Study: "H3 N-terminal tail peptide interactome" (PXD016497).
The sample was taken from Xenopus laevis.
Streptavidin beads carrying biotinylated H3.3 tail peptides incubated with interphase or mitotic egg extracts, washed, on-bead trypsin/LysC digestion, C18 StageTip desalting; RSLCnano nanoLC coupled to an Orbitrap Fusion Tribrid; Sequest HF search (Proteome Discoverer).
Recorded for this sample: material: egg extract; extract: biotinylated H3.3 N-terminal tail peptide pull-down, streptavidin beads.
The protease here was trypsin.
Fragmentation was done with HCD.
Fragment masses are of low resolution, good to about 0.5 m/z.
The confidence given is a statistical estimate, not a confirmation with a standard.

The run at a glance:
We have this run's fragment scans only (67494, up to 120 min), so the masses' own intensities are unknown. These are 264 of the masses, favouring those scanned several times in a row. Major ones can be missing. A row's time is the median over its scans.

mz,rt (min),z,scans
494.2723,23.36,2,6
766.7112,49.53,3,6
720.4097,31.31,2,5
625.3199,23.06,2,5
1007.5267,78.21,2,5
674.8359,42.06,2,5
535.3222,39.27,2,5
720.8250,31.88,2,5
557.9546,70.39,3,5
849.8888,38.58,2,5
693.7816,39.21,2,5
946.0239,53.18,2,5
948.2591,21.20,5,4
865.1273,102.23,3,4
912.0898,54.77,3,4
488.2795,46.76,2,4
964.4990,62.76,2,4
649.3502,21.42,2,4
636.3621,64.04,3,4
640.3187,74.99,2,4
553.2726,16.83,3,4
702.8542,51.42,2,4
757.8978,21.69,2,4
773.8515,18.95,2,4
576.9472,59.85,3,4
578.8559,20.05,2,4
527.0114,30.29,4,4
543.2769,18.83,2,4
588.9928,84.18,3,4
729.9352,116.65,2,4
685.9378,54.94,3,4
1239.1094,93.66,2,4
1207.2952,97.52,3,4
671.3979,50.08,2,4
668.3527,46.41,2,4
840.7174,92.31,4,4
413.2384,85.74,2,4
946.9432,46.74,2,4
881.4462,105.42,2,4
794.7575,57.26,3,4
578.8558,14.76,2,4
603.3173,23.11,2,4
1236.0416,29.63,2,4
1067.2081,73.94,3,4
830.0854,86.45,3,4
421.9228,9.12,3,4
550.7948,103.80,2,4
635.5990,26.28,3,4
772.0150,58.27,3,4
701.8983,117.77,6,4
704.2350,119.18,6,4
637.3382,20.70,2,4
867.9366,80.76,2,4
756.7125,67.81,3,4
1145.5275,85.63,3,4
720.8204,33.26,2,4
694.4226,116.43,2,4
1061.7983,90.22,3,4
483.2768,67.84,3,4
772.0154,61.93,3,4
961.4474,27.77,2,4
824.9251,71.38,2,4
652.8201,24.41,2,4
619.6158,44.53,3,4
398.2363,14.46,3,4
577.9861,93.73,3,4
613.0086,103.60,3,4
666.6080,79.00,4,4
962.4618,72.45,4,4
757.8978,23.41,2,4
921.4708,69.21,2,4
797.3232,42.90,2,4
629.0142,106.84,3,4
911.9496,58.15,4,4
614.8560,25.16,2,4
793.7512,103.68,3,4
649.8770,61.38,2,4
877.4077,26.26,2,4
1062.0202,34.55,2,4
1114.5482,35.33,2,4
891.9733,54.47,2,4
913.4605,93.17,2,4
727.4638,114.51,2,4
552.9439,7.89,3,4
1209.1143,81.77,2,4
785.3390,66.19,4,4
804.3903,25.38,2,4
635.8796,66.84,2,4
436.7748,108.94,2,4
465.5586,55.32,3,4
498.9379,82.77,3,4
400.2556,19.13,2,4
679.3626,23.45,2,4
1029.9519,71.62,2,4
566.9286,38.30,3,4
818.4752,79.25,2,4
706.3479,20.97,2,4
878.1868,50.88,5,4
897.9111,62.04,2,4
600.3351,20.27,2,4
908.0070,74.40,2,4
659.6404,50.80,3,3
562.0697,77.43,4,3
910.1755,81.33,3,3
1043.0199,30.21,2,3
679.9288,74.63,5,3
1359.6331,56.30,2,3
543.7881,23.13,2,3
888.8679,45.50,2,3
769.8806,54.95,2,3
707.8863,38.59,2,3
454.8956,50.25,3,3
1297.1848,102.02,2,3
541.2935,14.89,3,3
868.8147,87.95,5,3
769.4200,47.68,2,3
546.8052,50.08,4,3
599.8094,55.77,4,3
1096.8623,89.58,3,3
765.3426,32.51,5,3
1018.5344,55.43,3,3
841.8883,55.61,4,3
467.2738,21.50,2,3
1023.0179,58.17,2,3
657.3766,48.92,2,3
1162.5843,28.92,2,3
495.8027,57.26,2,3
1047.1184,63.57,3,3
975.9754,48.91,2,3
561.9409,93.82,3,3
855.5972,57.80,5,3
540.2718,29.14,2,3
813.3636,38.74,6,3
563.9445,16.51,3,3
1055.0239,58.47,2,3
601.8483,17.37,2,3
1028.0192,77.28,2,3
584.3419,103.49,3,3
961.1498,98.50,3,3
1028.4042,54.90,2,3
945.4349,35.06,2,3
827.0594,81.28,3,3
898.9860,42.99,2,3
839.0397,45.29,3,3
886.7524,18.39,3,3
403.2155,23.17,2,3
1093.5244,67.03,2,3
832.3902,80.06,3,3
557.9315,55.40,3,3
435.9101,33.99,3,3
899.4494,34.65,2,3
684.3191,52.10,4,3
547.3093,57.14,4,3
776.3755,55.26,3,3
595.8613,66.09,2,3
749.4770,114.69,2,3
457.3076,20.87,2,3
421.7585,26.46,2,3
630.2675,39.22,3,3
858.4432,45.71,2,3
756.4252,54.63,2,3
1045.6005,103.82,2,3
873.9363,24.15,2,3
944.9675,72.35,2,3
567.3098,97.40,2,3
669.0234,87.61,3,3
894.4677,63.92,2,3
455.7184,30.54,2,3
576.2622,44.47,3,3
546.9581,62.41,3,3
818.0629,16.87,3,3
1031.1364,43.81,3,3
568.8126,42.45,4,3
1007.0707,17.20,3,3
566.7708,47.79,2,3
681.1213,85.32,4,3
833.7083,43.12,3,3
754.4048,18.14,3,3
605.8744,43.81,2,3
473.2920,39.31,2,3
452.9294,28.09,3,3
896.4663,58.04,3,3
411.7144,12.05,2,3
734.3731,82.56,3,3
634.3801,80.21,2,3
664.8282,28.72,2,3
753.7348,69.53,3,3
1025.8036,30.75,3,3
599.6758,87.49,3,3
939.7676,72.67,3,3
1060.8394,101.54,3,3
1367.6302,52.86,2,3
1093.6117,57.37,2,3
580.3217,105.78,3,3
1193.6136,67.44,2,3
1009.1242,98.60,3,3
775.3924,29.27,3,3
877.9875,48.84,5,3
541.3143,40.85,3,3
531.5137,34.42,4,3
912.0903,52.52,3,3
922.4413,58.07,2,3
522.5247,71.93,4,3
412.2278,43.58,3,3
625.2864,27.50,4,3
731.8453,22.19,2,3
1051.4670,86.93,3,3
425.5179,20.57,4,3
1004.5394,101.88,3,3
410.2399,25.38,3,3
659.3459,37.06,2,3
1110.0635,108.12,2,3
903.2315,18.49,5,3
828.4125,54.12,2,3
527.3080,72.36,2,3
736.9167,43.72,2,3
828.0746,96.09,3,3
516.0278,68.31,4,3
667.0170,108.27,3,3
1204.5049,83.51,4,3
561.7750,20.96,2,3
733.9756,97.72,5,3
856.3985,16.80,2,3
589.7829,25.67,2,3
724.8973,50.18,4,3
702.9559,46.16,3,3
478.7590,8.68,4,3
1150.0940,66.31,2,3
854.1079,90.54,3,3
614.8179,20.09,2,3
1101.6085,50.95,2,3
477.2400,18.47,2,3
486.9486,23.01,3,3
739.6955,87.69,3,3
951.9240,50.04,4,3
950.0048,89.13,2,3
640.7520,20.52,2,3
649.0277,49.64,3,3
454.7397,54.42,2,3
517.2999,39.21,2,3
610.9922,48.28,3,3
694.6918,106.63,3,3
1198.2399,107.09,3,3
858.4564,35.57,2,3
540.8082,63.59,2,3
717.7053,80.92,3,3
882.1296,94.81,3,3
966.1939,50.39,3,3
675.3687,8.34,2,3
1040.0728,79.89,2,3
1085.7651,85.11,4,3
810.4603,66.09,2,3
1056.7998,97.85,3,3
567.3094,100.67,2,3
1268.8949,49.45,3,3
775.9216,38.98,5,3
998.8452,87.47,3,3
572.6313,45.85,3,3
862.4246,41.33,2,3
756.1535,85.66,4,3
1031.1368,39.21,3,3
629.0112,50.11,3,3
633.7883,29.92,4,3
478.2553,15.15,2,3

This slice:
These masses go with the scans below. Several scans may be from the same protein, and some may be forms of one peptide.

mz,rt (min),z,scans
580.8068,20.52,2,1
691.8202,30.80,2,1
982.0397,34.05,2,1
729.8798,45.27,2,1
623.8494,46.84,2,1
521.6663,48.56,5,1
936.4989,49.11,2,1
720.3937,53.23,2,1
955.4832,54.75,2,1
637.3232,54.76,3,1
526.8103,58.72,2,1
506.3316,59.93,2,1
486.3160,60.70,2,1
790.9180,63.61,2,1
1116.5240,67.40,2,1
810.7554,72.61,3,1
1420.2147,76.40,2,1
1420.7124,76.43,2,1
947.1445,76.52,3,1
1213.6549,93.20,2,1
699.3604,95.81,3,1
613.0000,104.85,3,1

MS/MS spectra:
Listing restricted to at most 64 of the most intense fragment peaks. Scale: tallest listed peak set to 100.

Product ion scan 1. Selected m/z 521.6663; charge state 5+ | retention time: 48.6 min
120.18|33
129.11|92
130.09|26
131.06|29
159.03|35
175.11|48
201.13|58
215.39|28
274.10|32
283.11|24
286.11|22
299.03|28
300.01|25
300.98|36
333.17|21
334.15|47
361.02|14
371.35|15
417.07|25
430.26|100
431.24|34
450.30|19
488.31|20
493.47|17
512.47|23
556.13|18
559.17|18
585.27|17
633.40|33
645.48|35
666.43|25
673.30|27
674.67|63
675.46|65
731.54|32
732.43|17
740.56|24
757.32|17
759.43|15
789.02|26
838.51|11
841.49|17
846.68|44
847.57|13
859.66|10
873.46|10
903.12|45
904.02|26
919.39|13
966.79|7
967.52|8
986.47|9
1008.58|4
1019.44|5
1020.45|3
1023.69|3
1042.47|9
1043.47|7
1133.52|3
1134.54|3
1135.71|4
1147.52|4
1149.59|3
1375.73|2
Peak identities:
131.06,a2
159.03,b2
175.11,y1
274.10,b3
333.17,y3
430.26,y4
431.24,y4 13C
450.30,y12^3
488.31,y13^3
559.17,b6 or y5
673.30,y6
674.67,y12^2
731.54,y13^2
789.02,y14^2
841.49,b16^2
846.68,y15^2
903.12,y16^2
Suggested sequence: TGDLGDIKIDDLPGRDHLNEPGTR - 0.99
From: Phospholipase A-2-activating protein (plaa, Q6GM65)

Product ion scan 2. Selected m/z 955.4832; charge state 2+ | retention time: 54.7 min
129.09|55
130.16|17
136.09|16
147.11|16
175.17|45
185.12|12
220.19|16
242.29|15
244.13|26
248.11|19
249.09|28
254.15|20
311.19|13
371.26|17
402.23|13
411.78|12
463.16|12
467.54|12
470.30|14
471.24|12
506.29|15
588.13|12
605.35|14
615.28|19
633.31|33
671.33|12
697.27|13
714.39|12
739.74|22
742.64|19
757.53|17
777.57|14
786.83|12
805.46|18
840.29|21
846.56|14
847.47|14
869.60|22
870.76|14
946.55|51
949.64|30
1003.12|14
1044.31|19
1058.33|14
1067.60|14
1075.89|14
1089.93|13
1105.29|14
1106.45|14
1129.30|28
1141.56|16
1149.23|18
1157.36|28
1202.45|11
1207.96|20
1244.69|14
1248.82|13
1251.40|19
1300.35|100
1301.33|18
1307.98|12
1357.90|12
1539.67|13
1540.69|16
Peak identities:
175.17,y1
371.26,b3
402.23,y3
588.13,b5-NH3
605.35,b5
777.57,a7
805.46,b7
946.55,prec-H2O^2
1539.67,y14
Suggested sequence: VRDFSSIIQTCSGNVQR - 0.90
From: t-SNARE coiled-coil homology domain-containing protein (XELAEV_18012492mg, A0A974HY59)

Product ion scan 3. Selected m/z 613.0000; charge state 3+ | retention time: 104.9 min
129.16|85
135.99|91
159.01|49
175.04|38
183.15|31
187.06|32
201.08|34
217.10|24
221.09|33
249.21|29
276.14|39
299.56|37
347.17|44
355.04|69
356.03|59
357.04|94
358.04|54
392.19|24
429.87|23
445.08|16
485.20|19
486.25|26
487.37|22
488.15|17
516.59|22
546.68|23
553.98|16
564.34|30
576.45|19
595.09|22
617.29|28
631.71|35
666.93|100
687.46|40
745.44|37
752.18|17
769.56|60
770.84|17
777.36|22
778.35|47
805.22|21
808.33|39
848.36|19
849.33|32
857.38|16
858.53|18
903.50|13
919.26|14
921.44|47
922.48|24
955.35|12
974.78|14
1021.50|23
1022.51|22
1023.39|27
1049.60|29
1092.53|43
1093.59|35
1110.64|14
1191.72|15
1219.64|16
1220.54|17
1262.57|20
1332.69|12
Peak identities:
135.99,Imm-Y
159.01,a2
175.04,y1
187.06,b2
429.87,y7^2
546.68,b10^2 or y9^2
617.29,y5
631.71,y11^2
745.44,y6
769.56,y13^2
858.53,y7
1021.50,y8
1092.53,y9 or b10
1191.72,y10
1220.54,b11
1262.57,y11
Suggested sequence: DAIFQAVAYLKEELAR - 0.99
From: Transmembrane protein 260 isoform X1 (tmem260.L, A0A1L8FAB2)

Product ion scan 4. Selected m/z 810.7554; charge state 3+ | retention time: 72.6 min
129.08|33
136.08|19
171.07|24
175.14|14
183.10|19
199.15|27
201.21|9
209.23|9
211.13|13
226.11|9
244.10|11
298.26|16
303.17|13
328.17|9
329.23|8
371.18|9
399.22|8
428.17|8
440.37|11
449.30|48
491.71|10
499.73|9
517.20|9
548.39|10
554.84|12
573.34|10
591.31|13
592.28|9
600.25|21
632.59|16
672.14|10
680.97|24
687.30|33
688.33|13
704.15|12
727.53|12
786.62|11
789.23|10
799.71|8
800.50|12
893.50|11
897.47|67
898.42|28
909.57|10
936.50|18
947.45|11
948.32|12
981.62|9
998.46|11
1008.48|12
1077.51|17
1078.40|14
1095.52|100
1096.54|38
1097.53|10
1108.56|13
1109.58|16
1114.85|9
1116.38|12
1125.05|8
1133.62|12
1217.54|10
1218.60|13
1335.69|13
Peak identities:
136.08,Imm-Y
175.14,y1
303.17,y2
428.17,b4-H2O
449.30,y8^2
499.73,y9^2
548.39,y10^2
591.31,b5-H2O
600.25,y5
687.30,y6
688.33,y6 13C
800.50,y7
897.47,y8
898.42,y8 13C
947.45,b8-H2O
998.46,y9
1077.51,y10-H2O
1078.40,y10-H2O 13C
1095.52,y10
1096.54,y10 13C
1218.60,b11-H2O
1335.69,b12
Suggested sequence: ETNTYLKDLASVPTPLSPAEQR - 0.90
From: t-SNARE coiled-coil homology domain-containing protein (XELAEV_18012492mg, A0A974HY59)

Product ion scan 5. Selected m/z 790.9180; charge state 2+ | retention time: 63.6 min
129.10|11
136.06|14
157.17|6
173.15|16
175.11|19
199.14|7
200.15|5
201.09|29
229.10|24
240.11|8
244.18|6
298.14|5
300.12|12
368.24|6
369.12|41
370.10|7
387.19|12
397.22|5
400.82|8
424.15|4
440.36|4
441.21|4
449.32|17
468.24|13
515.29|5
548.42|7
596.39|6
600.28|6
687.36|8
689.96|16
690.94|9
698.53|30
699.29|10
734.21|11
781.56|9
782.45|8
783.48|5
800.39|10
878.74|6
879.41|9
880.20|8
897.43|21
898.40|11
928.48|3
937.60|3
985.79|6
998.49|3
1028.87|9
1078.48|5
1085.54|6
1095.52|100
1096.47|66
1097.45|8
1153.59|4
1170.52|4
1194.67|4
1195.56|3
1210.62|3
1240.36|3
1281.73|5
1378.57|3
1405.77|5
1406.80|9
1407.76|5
Against scan 4, the neutral mass is about 849.42 Da lighter. Recurring here: scan 4's y5, y6, y7, y8, y8^2, y9, y10 and y10^2.
Peak identities:
157.17,y1-H2O
175.11,y1
201.09,a2
229.10,b2
300.12,b3
369.12,b4-H2O
387.19,b4
400.82,y7^2
440.36,y8-H2O^2
449.32,y8^2
468.24,b5-H2O
548.42,y10^2
600.28,y5
687.36,y6
800.39,y7
879.41,y8-H2O
897.43,y8
898.40,y8 13C
998.49,y9
1095.52,y10
1096.47,y10 13C
1194.67,y11
1195.56,y11 13C
1281.73,y12
1406.80,b14
1407.76,b14 13C
Suggested sequence: DLASVPTPLSPAEQR - 0.99
From: t-SNARE coiled-coil homology domain-containing protein (XELAEV_18012492mg, A0A974HY59)

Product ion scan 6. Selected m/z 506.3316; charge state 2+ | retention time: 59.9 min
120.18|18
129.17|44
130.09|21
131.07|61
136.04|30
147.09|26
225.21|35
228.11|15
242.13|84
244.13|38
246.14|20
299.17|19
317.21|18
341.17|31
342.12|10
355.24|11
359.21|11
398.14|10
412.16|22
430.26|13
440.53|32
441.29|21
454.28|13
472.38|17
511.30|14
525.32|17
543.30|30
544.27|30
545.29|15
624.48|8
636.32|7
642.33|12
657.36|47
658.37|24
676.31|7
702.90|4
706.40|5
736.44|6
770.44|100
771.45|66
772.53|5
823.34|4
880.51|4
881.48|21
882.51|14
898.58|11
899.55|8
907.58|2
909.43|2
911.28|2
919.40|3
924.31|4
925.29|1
Peak identities:
147.09,y1
228.11,y2-H2O
242.13,b2
246.14,y2
299.17,y3-H2O
317.21,y3
355.24,b3
430.26,y4
544.27,y5
657.36,y6
658.37,y6 13C
770.44,y7
880.51,y8-H2O
881.48,y8-NH3
882.51,y8-NH3 13C
898.58,y8
899.55,y8 13C
Suggested sequence: LQIINLAVK - 0.99
From: AP-3 complex subunit beta (ap3b1.L, Q52KY5)

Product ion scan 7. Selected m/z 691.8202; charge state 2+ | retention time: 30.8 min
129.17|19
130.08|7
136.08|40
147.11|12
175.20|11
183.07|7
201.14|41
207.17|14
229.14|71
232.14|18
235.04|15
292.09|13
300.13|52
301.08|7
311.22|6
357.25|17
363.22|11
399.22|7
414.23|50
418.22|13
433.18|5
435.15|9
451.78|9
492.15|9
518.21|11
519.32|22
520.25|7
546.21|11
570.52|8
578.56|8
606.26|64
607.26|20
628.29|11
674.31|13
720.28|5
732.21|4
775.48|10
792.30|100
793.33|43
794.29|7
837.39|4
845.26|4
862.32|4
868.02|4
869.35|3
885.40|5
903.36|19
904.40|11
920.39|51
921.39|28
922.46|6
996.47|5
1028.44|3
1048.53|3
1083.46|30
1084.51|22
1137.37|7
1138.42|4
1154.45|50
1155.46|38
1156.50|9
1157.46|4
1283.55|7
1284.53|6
Peak identities:
136.08,Imm-Y
175.20,y1
201.14,a2
229.14,b2
232.14,y2
300.13,b3
418.22,y4
435.15,a4
451.78,y8-H2O^2
519.32,y5
520.25,y5 13C
606.26,y6
607.26,y6 13C
792.30,y7
793.33,y7 13C
903.36,y8-NH3
904.40,y8-NH3 13C
920.39,y8
921.39,y8 13C
1083.46,y9
1084.51,y9 13C
1154.45,y10
1155.46,y10 13C
1283.55,y11
1284.53,y11 13C
Suggested sequence: VEAYQWSTGEGR - 0.99
From: Phospholipase A-2-activating protein (plaa, Q6GM65)

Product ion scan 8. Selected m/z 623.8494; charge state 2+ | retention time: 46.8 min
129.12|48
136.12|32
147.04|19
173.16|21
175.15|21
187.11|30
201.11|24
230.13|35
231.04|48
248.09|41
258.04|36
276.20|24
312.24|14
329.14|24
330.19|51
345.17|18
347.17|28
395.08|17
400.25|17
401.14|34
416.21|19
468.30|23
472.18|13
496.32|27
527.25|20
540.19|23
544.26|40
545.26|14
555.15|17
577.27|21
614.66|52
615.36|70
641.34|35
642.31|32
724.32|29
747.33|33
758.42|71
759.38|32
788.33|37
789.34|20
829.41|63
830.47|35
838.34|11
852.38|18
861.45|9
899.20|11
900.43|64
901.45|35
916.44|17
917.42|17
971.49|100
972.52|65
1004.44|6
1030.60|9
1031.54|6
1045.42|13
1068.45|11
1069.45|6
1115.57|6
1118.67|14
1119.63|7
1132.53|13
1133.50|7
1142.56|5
Peak identities:
175.15,y1
248.09,a2
258.04,b2-H2O
276.20,b2
329.14,b3-H2O
345.17,y3
347.17,b3
400.25,b4-H2O
401.14,b4-NH3
416.21,y4
472.18,b5-NH3
527.25,y5-NH3
544.26,y5
545.26,y5 13C
614.66,prec-H2O^2
758.42,y7
759.38,y7 13C
829.41,y8
830.47,y8 13C
900.43,y9
901.45,y9 13C
971.49,y10
972.52,y10 13C
1118.67,y11
1119.63,y11 13C
Suggested sequence: QFAAATIQAIGR - 0.99
From: AP-3 complex subunit beta (ap3b1.L, Q52KY5)

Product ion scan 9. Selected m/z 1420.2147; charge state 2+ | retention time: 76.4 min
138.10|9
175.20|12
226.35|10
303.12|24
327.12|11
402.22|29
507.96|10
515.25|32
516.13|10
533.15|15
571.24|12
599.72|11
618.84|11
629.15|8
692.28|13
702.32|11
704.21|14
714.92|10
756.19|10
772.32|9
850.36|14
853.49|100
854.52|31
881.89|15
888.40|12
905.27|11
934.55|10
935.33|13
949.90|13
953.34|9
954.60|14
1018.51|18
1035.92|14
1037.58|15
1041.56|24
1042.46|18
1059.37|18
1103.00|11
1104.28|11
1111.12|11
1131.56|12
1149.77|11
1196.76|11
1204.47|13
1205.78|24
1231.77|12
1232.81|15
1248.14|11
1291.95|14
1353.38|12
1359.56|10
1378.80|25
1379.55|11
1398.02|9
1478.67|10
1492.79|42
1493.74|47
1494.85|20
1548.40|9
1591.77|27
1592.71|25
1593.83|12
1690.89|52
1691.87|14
Peak identities:
175.20,y1
303.12,y2
402.22,y3
515.25,y4
516.13,y4 13C
629.15,b6-NH3
853.49,y7
854.52,y7 13C
935.33,b9
954.60,y8
1018.51,b10-H2O
1041.56,y9
1042.46,y9 13C
1131.56,b11-H2O
1378.80,y12
1492.79,y13
1493.74,y13 13C
1591.77,y14
1592.71,y14 13C
1690.89,y15
1691.87,y15 13C
Suggested sequence: LTGMNESSDTIVVNSSYSTPQIIVQR - 0.99
From: AP-3 complex subunit beta (ap3b1.L, Q52KY5)

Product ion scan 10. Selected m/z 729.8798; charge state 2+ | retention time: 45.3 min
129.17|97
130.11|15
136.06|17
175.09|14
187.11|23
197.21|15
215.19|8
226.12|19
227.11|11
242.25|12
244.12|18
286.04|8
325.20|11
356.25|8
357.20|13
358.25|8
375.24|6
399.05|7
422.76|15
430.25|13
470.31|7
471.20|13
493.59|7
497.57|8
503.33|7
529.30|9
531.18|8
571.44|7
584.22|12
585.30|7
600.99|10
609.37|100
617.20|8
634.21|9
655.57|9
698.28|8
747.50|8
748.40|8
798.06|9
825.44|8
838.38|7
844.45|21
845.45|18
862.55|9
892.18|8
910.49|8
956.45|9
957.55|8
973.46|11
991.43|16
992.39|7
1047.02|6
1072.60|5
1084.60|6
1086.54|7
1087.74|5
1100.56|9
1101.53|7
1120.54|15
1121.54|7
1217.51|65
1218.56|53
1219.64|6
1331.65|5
Peak identities:
129.17,y1-H2O
242.25,b2
244.12,y2-H2O
375.24,y3
422.76,y7-H2O^2
503.33,y4
609.37,y10^2
617.20,y5-NH3
634.21,y5
747.50,y6
825.44,b7
844.45,y7-H2O
862.55,y7
956.45,b8
973.46,y8-H2O
991.43,y8
992.39,y8 13C
1084.60,b9
1120.54,y9
1121.54,y9 13C
1217.51,y10
1218.56,y10 13C
Suggested sequence: KLPEEDLMQLDK - 0.70 or KIPEEDLMQLDK - 0.25
The sequence fits with Ile and with Leu.
From: Phospholipase A-2-activating protein (plaa, Q6GM65)

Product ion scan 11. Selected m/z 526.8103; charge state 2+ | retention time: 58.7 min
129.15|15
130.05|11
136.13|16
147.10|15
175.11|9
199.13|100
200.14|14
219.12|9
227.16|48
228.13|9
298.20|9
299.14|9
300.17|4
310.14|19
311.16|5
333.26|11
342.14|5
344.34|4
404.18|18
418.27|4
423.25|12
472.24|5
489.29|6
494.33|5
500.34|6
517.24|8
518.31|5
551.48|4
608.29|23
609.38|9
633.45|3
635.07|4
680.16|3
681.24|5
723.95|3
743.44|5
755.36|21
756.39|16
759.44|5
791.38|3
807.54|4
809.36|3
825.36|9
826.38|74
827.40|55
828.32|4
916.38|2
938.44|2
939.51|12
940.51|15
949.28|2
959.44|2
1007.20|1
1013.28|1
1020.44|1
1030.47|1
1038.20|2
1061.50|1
Peak identities:
129.15,y1-H2O
136.13,Imm-Y
147.10,y1
199.13,a2
227.16,b2
298.20,b3
310.14,y2
423.25,y3
608.29,y5
609.38,y5 13C
743.44,b7
755.36,y6
809.36,y7-NH3
826.38,y7
939.51,y8
Suggested sequence: LLAFGQIYK - 0.99
From: Spermatid perinuclear RNA-binding protein (strbp, Q6DCD0)

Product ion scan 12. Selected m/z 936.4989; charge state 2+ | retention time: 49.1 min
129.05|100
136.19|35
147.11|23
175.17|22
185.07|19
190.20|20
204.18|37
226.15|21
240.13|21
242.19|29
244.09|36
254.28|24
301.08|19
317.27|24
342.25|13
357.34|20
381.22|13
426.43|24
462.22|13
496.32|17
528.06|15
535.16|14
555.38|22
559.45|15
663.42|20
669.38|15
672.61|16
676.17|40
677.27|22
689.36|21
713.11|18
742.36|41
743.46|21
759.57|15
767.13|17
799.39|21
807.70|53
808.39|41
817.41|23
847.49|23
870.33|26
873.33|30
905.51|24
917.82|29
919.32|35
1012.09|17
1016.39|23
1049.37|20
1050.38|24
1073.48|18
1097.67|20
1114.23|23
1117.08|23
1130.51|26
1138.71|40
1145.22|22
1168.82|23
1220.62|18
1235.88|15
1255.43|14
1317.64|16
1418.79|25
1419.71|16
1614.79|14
Peak identities:
129.05,y1-H2O
147.11,y1
204.18,y2
240.13,b2-H2O
317.27,y3
555.38,b5
742.36,y7
743.46,y7 13C
759.57,y14^2
799.39,b7-H2O
807.70,y15^2
817.41,b7
1016.39,b9
1130.51,b10
1317.64,y12
1418.79,y13
1419.71,y13 13C
1614.79,y15
Suggested sequence: KEPVTFDQANPSQILGK - 0.99
From: a variant or close relative of Phospholipase A-2-activating protein (plaa, Q6GM65)

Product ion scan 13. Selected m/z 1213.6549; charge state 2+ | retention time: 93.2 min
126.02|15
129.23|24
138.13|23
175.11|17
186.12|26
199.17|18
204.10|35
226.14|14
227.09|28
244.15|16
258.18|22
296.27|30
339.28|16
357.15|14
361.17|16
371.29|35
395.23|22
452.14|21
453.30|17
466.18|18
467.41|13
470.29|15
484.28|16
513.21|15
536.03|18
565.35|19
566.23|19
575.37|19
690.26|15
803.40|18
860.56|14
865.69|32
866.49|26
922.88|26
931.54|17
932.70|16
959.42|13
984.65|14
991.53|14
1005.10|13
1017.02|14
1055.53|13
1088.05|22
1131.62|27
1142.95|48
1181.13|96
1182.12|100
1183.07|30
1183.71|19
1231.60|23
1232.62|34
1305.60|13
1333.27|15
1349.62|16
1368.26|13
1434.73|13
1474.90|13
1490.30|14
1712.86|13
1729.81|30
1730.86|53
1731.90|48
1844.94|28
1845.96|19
Peak identities:
175.11,y1
199.17,a2
227.09,b2
296.27,b3-H2O
361.17,y2
395.23,b4-H2O
466.18,b5-H2O
484.28,b5
565.35,b6-H2O
575.37,y4
690.26,y5
803.40,y6
865.69,y16^2
931.54,y7
1231.60,y10
1349.62,b15-H2O
1712.86,y16-NH3
1729.81,y16
Suggested sequence: LLSVAVNPSGGTVTAQQLDTLWR - 0.99
From: Phospholipase A-2-activating protein (plaa, Q6GM65)

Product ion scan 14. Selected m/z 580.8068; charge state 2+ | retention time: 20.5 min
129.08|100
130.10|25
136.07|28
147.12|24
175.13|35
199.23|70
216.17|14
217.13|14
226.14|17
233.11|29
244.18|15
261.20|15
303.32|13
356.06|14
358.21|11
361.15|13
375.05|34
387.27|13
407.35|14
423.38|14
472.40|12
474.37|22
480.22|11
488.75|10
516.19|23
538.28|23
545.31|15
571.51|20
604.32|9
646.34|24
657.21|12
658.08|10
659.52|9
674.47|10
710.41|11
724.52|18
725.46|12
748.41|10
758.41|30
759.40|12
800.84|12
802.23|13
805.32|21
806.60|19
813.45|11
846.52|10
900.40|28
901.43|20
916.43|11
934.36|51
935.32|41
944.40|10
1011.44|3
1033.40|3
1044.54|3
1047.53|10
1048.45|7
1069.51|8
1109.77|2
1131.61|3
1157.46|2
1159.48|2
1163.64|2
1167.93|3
Peak identities:
129.08,y1-H2O
147.12,y1
233.11,a2
244.18,y2-NH3 or b2-NH3
261.20,y2 or b2
358.21,y3-NH3
375.05,y3
387.27,b4-H2O
407.35,y8^2
474.37,y4
545.31,y5
659.52,y6
813.45,y8
900.40,y9 or b9
1047.53,y10
1048.45,y10 13C
Suggested sequence: LFSGPNAVNNK - 0.99
From: Spermatid perinuclear RNA-binding protein (strbp, Q6DCD0)

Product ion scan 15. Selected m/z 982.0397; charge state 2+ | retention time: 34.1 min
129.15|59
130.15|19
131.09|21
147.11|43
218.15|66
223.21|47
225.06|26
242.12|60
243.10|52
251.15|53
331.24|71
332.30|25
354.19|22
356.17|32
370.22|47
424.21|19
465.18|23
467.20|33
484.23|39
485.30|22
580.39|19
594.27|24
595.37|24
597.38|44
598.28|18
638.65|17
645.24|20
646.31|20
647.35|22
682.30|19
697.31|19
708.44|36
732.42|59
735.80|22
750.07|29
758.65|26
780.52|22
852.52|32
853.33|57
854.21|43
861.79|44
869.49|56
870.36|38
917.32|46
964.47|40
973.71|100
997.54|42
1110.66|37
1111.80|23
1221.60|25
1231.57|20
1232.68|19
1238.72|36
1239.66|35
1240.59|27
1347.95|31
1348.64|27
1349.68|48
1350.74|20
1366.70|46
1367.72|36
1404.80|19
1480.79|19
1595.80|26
Peak identities:
129.15,y1-H2O
147.11,y1
218.15,y2
225.06,b2-NH3
242.12,b2
331.24,y3
370.22,b3
467.20,b4-NH3
484.23,b4
580.39,b5-NH3
597.38,b5
598.28,b5 13C
645.24,y6
697.31,a6
708.44,b6-NH3
732.42,y7
853.33,b7
861.79,y15^2
869.49,y8
870.36,y8 13C
997.54,y9
1110.66,y10
1111.80,y10 13C
1221.60,y11-NH3
1231.57,b10
1232.68,b10 13C
1238.72,y11
1239.66,y11 13C
1348.64,y12-H2O
1366.70,y12
1367.72,y12 13C
Suggested sequence: LQQNLQQIQHSTNVLAK - 0.99
From: t-SNARE coiled-coil homology domain-containing protein (XELAEV_18012492mg, A0A974HY59)

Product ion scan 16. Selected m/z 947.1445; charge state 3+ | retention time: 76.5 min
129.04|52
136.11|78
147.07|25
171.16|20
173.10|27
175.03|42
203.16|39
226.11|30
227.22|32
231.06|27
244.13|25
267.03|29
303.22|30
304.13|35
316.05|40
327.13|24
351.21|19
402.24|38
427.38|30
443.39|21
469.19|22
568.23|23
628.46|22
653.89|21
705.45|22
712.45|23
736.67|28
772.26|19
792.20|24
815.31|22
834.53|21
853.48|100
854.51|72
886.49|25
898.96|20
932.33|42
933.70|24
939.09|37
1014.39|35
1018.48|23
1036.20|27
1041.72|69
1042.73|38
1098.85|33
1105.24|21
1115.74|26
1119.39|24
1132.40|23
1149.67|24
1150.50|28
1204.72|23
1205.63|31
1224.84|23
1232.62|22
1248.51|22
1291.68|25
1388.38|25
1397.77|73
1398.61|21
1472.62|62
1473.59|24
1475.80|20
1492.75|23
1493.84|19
Same neutral mass as scan 9, in a different charge state and at about the same time. Recurring here: that scan's y1, y2, y3, y7, y9 and y13.
Peak identities:
136.11,Imm-Y
175.03,y1
244.13,a3
303.22,y2
402.24,y3
427.38,y7^2
628.46,y5
853.48,y7
1018.48,b10-H2O
1041.72,y9
1132.40,b11-NH3
1149.67,b11
1204.72,y10
1248.51,b12
1291.68,y11
1492.75,y13
1493.84,y13 13C
Suggested sequence: LTGMNESSDTIVVNSSYSTPQIIVQR - 0.90
From: AP-3 complex subunit beta (ap3b1.L, Q52KY5)

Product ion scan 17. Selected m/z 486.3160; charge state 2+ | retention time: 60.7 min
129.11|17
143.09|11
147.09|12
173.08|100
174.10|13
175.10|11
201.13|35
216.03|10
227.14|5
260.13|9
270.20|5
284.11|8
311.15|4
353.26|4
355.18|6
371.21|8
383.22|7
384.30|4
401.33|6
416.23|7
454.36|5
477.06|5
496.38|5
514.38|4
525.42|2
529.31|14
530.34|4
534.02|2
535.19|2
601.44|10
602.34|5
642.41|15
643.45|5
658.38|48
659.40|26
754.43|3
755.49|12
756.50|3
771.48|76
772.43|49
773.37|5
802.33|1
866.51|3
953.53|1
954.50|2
Peak identities:
173.08,a2
175.10,y1
201.13,b2
270.20,y2-H2O
353.26,b4-H2O
371.21,b4
383.22,y3-H2O
401.33,y3
496.38,y4-H2O
514.38,y4
601.44,y5
658.38,y6
659.40,y6 13C
754.43,y7-NH3
771.48,y7
772.43,y7 13C
Suggested sequence: TVIGSILLR - 0.99
From: AP-3 complex subunit beta (ap3b1.L, Q52KY5)

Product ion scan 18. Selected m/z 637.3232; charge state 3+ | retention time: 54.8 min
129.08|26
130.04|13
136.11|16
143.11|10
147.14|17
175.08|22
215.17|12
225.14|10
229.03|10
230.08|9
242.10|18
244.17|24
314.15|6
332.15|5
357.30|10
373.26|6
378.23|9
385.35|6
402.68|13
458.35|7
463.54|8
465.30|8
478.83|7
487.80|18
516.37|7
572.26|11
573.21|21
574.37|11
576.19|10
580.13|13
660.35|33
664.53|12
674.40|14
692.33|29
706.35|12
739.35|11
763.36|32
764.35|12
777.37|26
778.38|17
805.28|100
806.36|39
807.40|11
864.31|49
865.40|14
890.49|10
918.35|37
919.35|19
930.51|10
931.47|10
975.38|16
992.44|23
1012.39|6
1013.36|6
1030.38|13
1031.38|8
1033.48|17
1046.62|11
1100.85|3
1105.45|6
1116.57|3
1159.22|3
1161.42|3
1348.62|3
Peak identities:
175.08,y1
487.80,y9-H2O^2
516.37,y4
573.21,y5
660.35,y6
674.40,b6-H2O
692.33,b6
763.36,y7
764.35,y7 13C
777.37,a7
805.28,b7
806.36,b7 13C
864.31,y8
865.40,y8 13C
918.35,b8
919.35,b8 13C
975.38,y9-NH3
992.44,y9
1046.62,b9
1105.45,y10
Suggested sequence: VRDFSSIIQTCSGNVQR - 0.99
From: t-SNARE coiled-coil homology domain-containing protein (XELAEV_18012492mg, A0A974HY59)

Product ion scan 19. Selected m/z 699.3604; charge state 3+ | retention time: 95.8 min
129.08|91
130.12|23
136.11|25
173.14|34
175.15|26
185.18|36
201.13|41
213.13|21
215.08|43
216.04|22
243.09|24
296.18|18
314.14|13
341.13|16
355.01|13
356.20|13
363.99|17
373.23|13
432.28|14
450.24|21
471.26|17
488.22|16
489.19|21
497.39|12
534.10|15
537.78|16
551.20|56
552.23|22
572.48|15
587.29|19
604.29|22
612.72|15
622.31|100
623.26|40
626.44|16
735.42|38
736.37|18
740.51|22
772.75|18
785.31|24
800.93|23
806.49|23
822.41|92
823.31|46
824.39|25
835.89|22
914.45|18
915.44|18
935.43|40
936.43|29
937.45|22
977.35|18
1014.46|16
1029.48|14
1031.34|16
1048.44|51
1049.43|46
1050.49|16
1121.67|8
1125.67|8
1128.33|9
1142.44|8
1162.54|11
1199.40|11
Peak identities:
136.11,Imm-Y
175.15,y1
363.99,b3
450.24,y3
551.20,y4
552.23,y4 13C
572.48,b10-H2O^2
604.29,y5-H2O or b5-NH3
622.31,y5
623.26,y5 13C
735.42,y6
736.37,y6 13C
822.41,y7
823.31,y7 13C
935.43,y8
936.43,y8 13C
977.35,b8
1048.44,b9
Suggested sequence: YAEEQQDLALLSIATFQR - 0.99
From: AP-3 complex subunit beta (ap3b1.L, Q52KY5)

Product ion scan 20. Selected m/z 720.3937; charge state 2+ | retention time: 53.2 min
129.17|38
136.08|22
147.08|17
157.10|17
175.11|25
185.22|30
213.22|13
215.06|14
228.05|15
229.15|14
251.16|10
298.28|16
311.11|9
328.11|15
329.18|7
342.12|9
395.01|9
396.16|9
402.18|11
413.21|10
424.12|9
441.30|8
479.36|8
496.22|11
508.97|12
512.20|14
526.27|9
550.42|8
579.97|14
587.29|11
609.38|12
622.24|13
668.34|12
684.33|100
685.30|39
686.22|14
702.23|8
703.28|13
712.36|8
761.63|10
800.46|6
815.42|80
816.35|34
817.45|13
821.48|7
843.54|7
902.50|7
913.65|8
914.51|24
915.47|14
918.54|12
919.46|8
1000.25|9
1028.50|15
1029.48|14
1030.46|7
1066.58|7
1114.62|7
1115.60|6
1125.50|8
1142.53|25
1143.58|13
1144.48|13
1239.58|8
Peak identities:
157.10,a2 or y1-H2O
175.11,y1
185.22,b2
298.28,b3
402.18,y3
512.20,y4-H2O
526.27,b5
587.29,y5
684.33,y6
685.30,y6 13C
815.42,y7
816.35,y7 13C
914.51,y8
915.47,y8 13C
1028.50,y9
1125.50,y10-NH3
1142.53,y10
1143.58,y10 13C
Suggested sequence: LAINNVMPGQINR - 0.99
From: Ubinuclein-2 (ubn2.L, A0A974D4G4)

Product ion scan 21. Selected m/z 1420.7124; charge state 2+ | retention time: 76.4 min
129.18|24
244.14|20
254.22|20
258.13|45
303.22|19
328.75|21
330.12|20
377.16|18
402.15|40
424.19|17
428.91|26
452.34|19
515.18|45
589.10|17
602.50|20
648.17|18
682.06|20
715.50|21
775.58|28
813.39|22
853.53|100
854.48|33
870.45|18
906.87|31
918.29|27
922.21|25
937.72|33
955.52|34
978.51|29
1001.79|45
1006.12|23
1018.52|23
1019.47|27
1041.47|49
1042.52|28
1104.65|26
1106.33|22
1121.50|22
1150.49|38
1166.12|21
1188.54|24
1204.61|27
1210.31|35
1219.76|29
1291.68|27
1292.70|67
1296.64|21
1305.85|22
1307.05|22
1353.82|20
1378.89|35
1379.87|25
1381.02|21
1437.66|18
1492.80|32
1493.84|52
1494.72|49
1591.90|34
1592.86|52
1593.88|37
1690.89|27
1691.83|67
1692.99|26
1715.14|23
Peak identities:
244.14,a3
254.22,b3-H2O
303.22,y2
402.15,y3
515.18,y4
715.50,b7-H2O
853.53,y7
854.48,y7 13C
918.29,b9-NH3
1018.52,b10-H2O
1019.47,b10-NH3
1041.47,y9
1042.52,y9 13C
1121.50,a11
1204.61,y10
1291.68,y11
1378.89,y12
1379.87,y12 13C
1492.80,y13
1591.90,y14
1690.89,y15
Suggested sequence: LTGMNESSDTIVVNSSYSTPQIIVQR isolated at M+1 - 0.80 or LTGMNESSDTIVVN(+0.98)SSYSTPQIIVQR - 0.05
Deamidation and a 13C precursor both add about 1 Da.
From: AP-3 complex subunit beta (ap3b1.L, Q52KY5)

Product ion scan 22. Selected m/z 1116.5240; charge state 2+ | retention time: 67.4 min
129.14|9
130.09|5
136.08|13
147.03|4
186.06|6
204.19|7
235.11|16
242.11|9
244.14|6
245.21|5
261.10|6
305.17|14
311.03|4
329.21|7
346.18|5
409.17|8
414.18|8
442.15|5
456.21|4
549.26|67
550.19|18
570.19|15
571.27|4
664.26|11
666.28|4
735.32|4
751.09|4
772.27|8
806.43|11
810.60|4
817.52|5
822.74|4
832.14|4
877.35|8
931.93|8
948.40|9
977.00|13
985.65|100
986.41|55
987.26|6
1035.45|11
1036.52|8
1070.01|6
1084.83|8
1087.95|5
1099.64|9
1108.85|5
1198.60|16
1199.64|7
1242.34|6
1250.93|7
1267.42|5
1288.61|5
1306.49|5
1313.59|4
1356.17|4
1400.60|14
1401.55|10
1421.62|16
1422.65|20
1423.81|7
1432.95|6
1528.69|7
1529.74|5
Peak identities:
129.14,y1-H2O
147.03,y1
186.06,y2-H2O
204.19,y2
235.11,a2
305.17,y3
549.26,y5
550.19,y5 13C
664.26,y6
735.32,y7
806.43,y8
877.35,y9
948.40,y10
985.65,y20^2
1035.45,y11
1036.52,y11 13C
1198.60,y12
1199.64,y12 13C
1267.42,b12-NH3
1313.59,y13
1400.60,y14
1401.55,y14 13C
1528.69,y15
1529.74,y15 13C
Suggested sequence: YVPGSSLQSDYSAAAADPFTGK - 0.99
From: Phospholipase A-2-activating protein (plaa, Q6GM65)

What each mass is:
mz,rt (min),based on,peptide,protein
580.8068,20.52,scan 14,LFSGPNAVNNK,strbp
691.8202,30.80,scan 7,VEAYQWSTGEGR,plaa
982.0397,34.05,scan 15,LQQNLQQIQHSTNVLAK,t-SNARE coiled-coil homology domain-containing protein (A0A974HY59)
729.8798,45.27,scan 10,KLPEEDLMQLDK (I or L uncertain),plaa
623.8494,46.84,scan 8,QFAAATIQAIGR,ap3b1.L
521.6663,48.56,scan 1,TGDLGDIKIDDLPGRDHLNEPGTR,plaa
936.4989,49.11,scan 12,KEPVTFDQANPSQILGK,a variant or close relative of plaa
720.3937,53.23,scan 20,LAINNVMPGQINR,ubn2.L
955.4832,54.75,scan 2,VRDFSSIIQTCSGNVQR,t-SNARE coiled-coil homology domain-containing protein (A0A974HY59)
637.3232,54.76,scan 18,VRDFSSIIQTCSGNVQR,t-SNARE coiled-coil homology domain-containing protein (A0A974HY59)
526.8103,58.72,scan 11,LLAFGQIYK,strbp
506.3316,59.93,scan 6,LQIINLAVK,ap3b1.L
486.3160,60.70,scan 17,TVIGSILLR,ap3b1.L
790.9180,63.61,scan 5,DLASVPTPLSPAEQR,t-SNARE coiled-coil homology domain-containing protein (A0A974HY59)
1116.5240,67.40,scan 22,YVPGSSLQSDYSAAAADPFTGK,plaa
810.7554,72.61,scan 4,ETNTYLKDLASVPTPLSPAEQR,t-SNARE coiled-coil homology domain-containing protein (A0A974HY59)
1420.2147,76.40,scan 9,LTGMNESSDTIVVNSSYSTPQIIVQR,ap3b1.L
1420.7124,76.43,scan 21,LTGMNESSDTIVVNSSYSTPQIIVQR isolated at M+1 (uncertain),ap3b1.L
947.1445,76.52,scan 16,LTGMNESSDTIVVNSSYSTPQIIVQR,ap3b1.L
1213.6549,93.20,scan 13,LLSVAVNPSGGTVTAQQLDTLWR,plaa
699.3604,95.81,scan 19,YAEEQQDLALLSIATFQR,ap3b1.L
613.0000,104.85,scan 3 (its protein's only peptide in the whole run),DAIFQAVAYLKEELAR,tmem260.L (rests on one peptide)

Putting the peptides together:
- Scans 1, 7, 10, 12, 13 and 22: 6 peptides of Phospholipase A-2-activating protein (plaa, Q6GM65) or of its close relatives.
- Scans 2, 4, 5, 15 and 18: 4 peptides of t-SNARE coiled-coil homology domain-containing protein (XELAEV_18012492mg, A0A974HY59). These scans cover residues 11-27 and 51-89 of its 270 residues.
- Scans 6, 8, 9, 16, 17, 19 and 21: 5 peptides of AP-3 complex subunit beta (ap3b1.L, Q52KY5). These scans cover residues 118-135, 432-443, 547-555, 1005-1030 and 1082-1090 of its 1099 residues.
- Scans 11 and 14: 2 peptides of Spermatid perinuclear RNA-binding protein (strbp, Q6DCD0). These scans cover residues 316-324 and 573-583 of its 686 residues.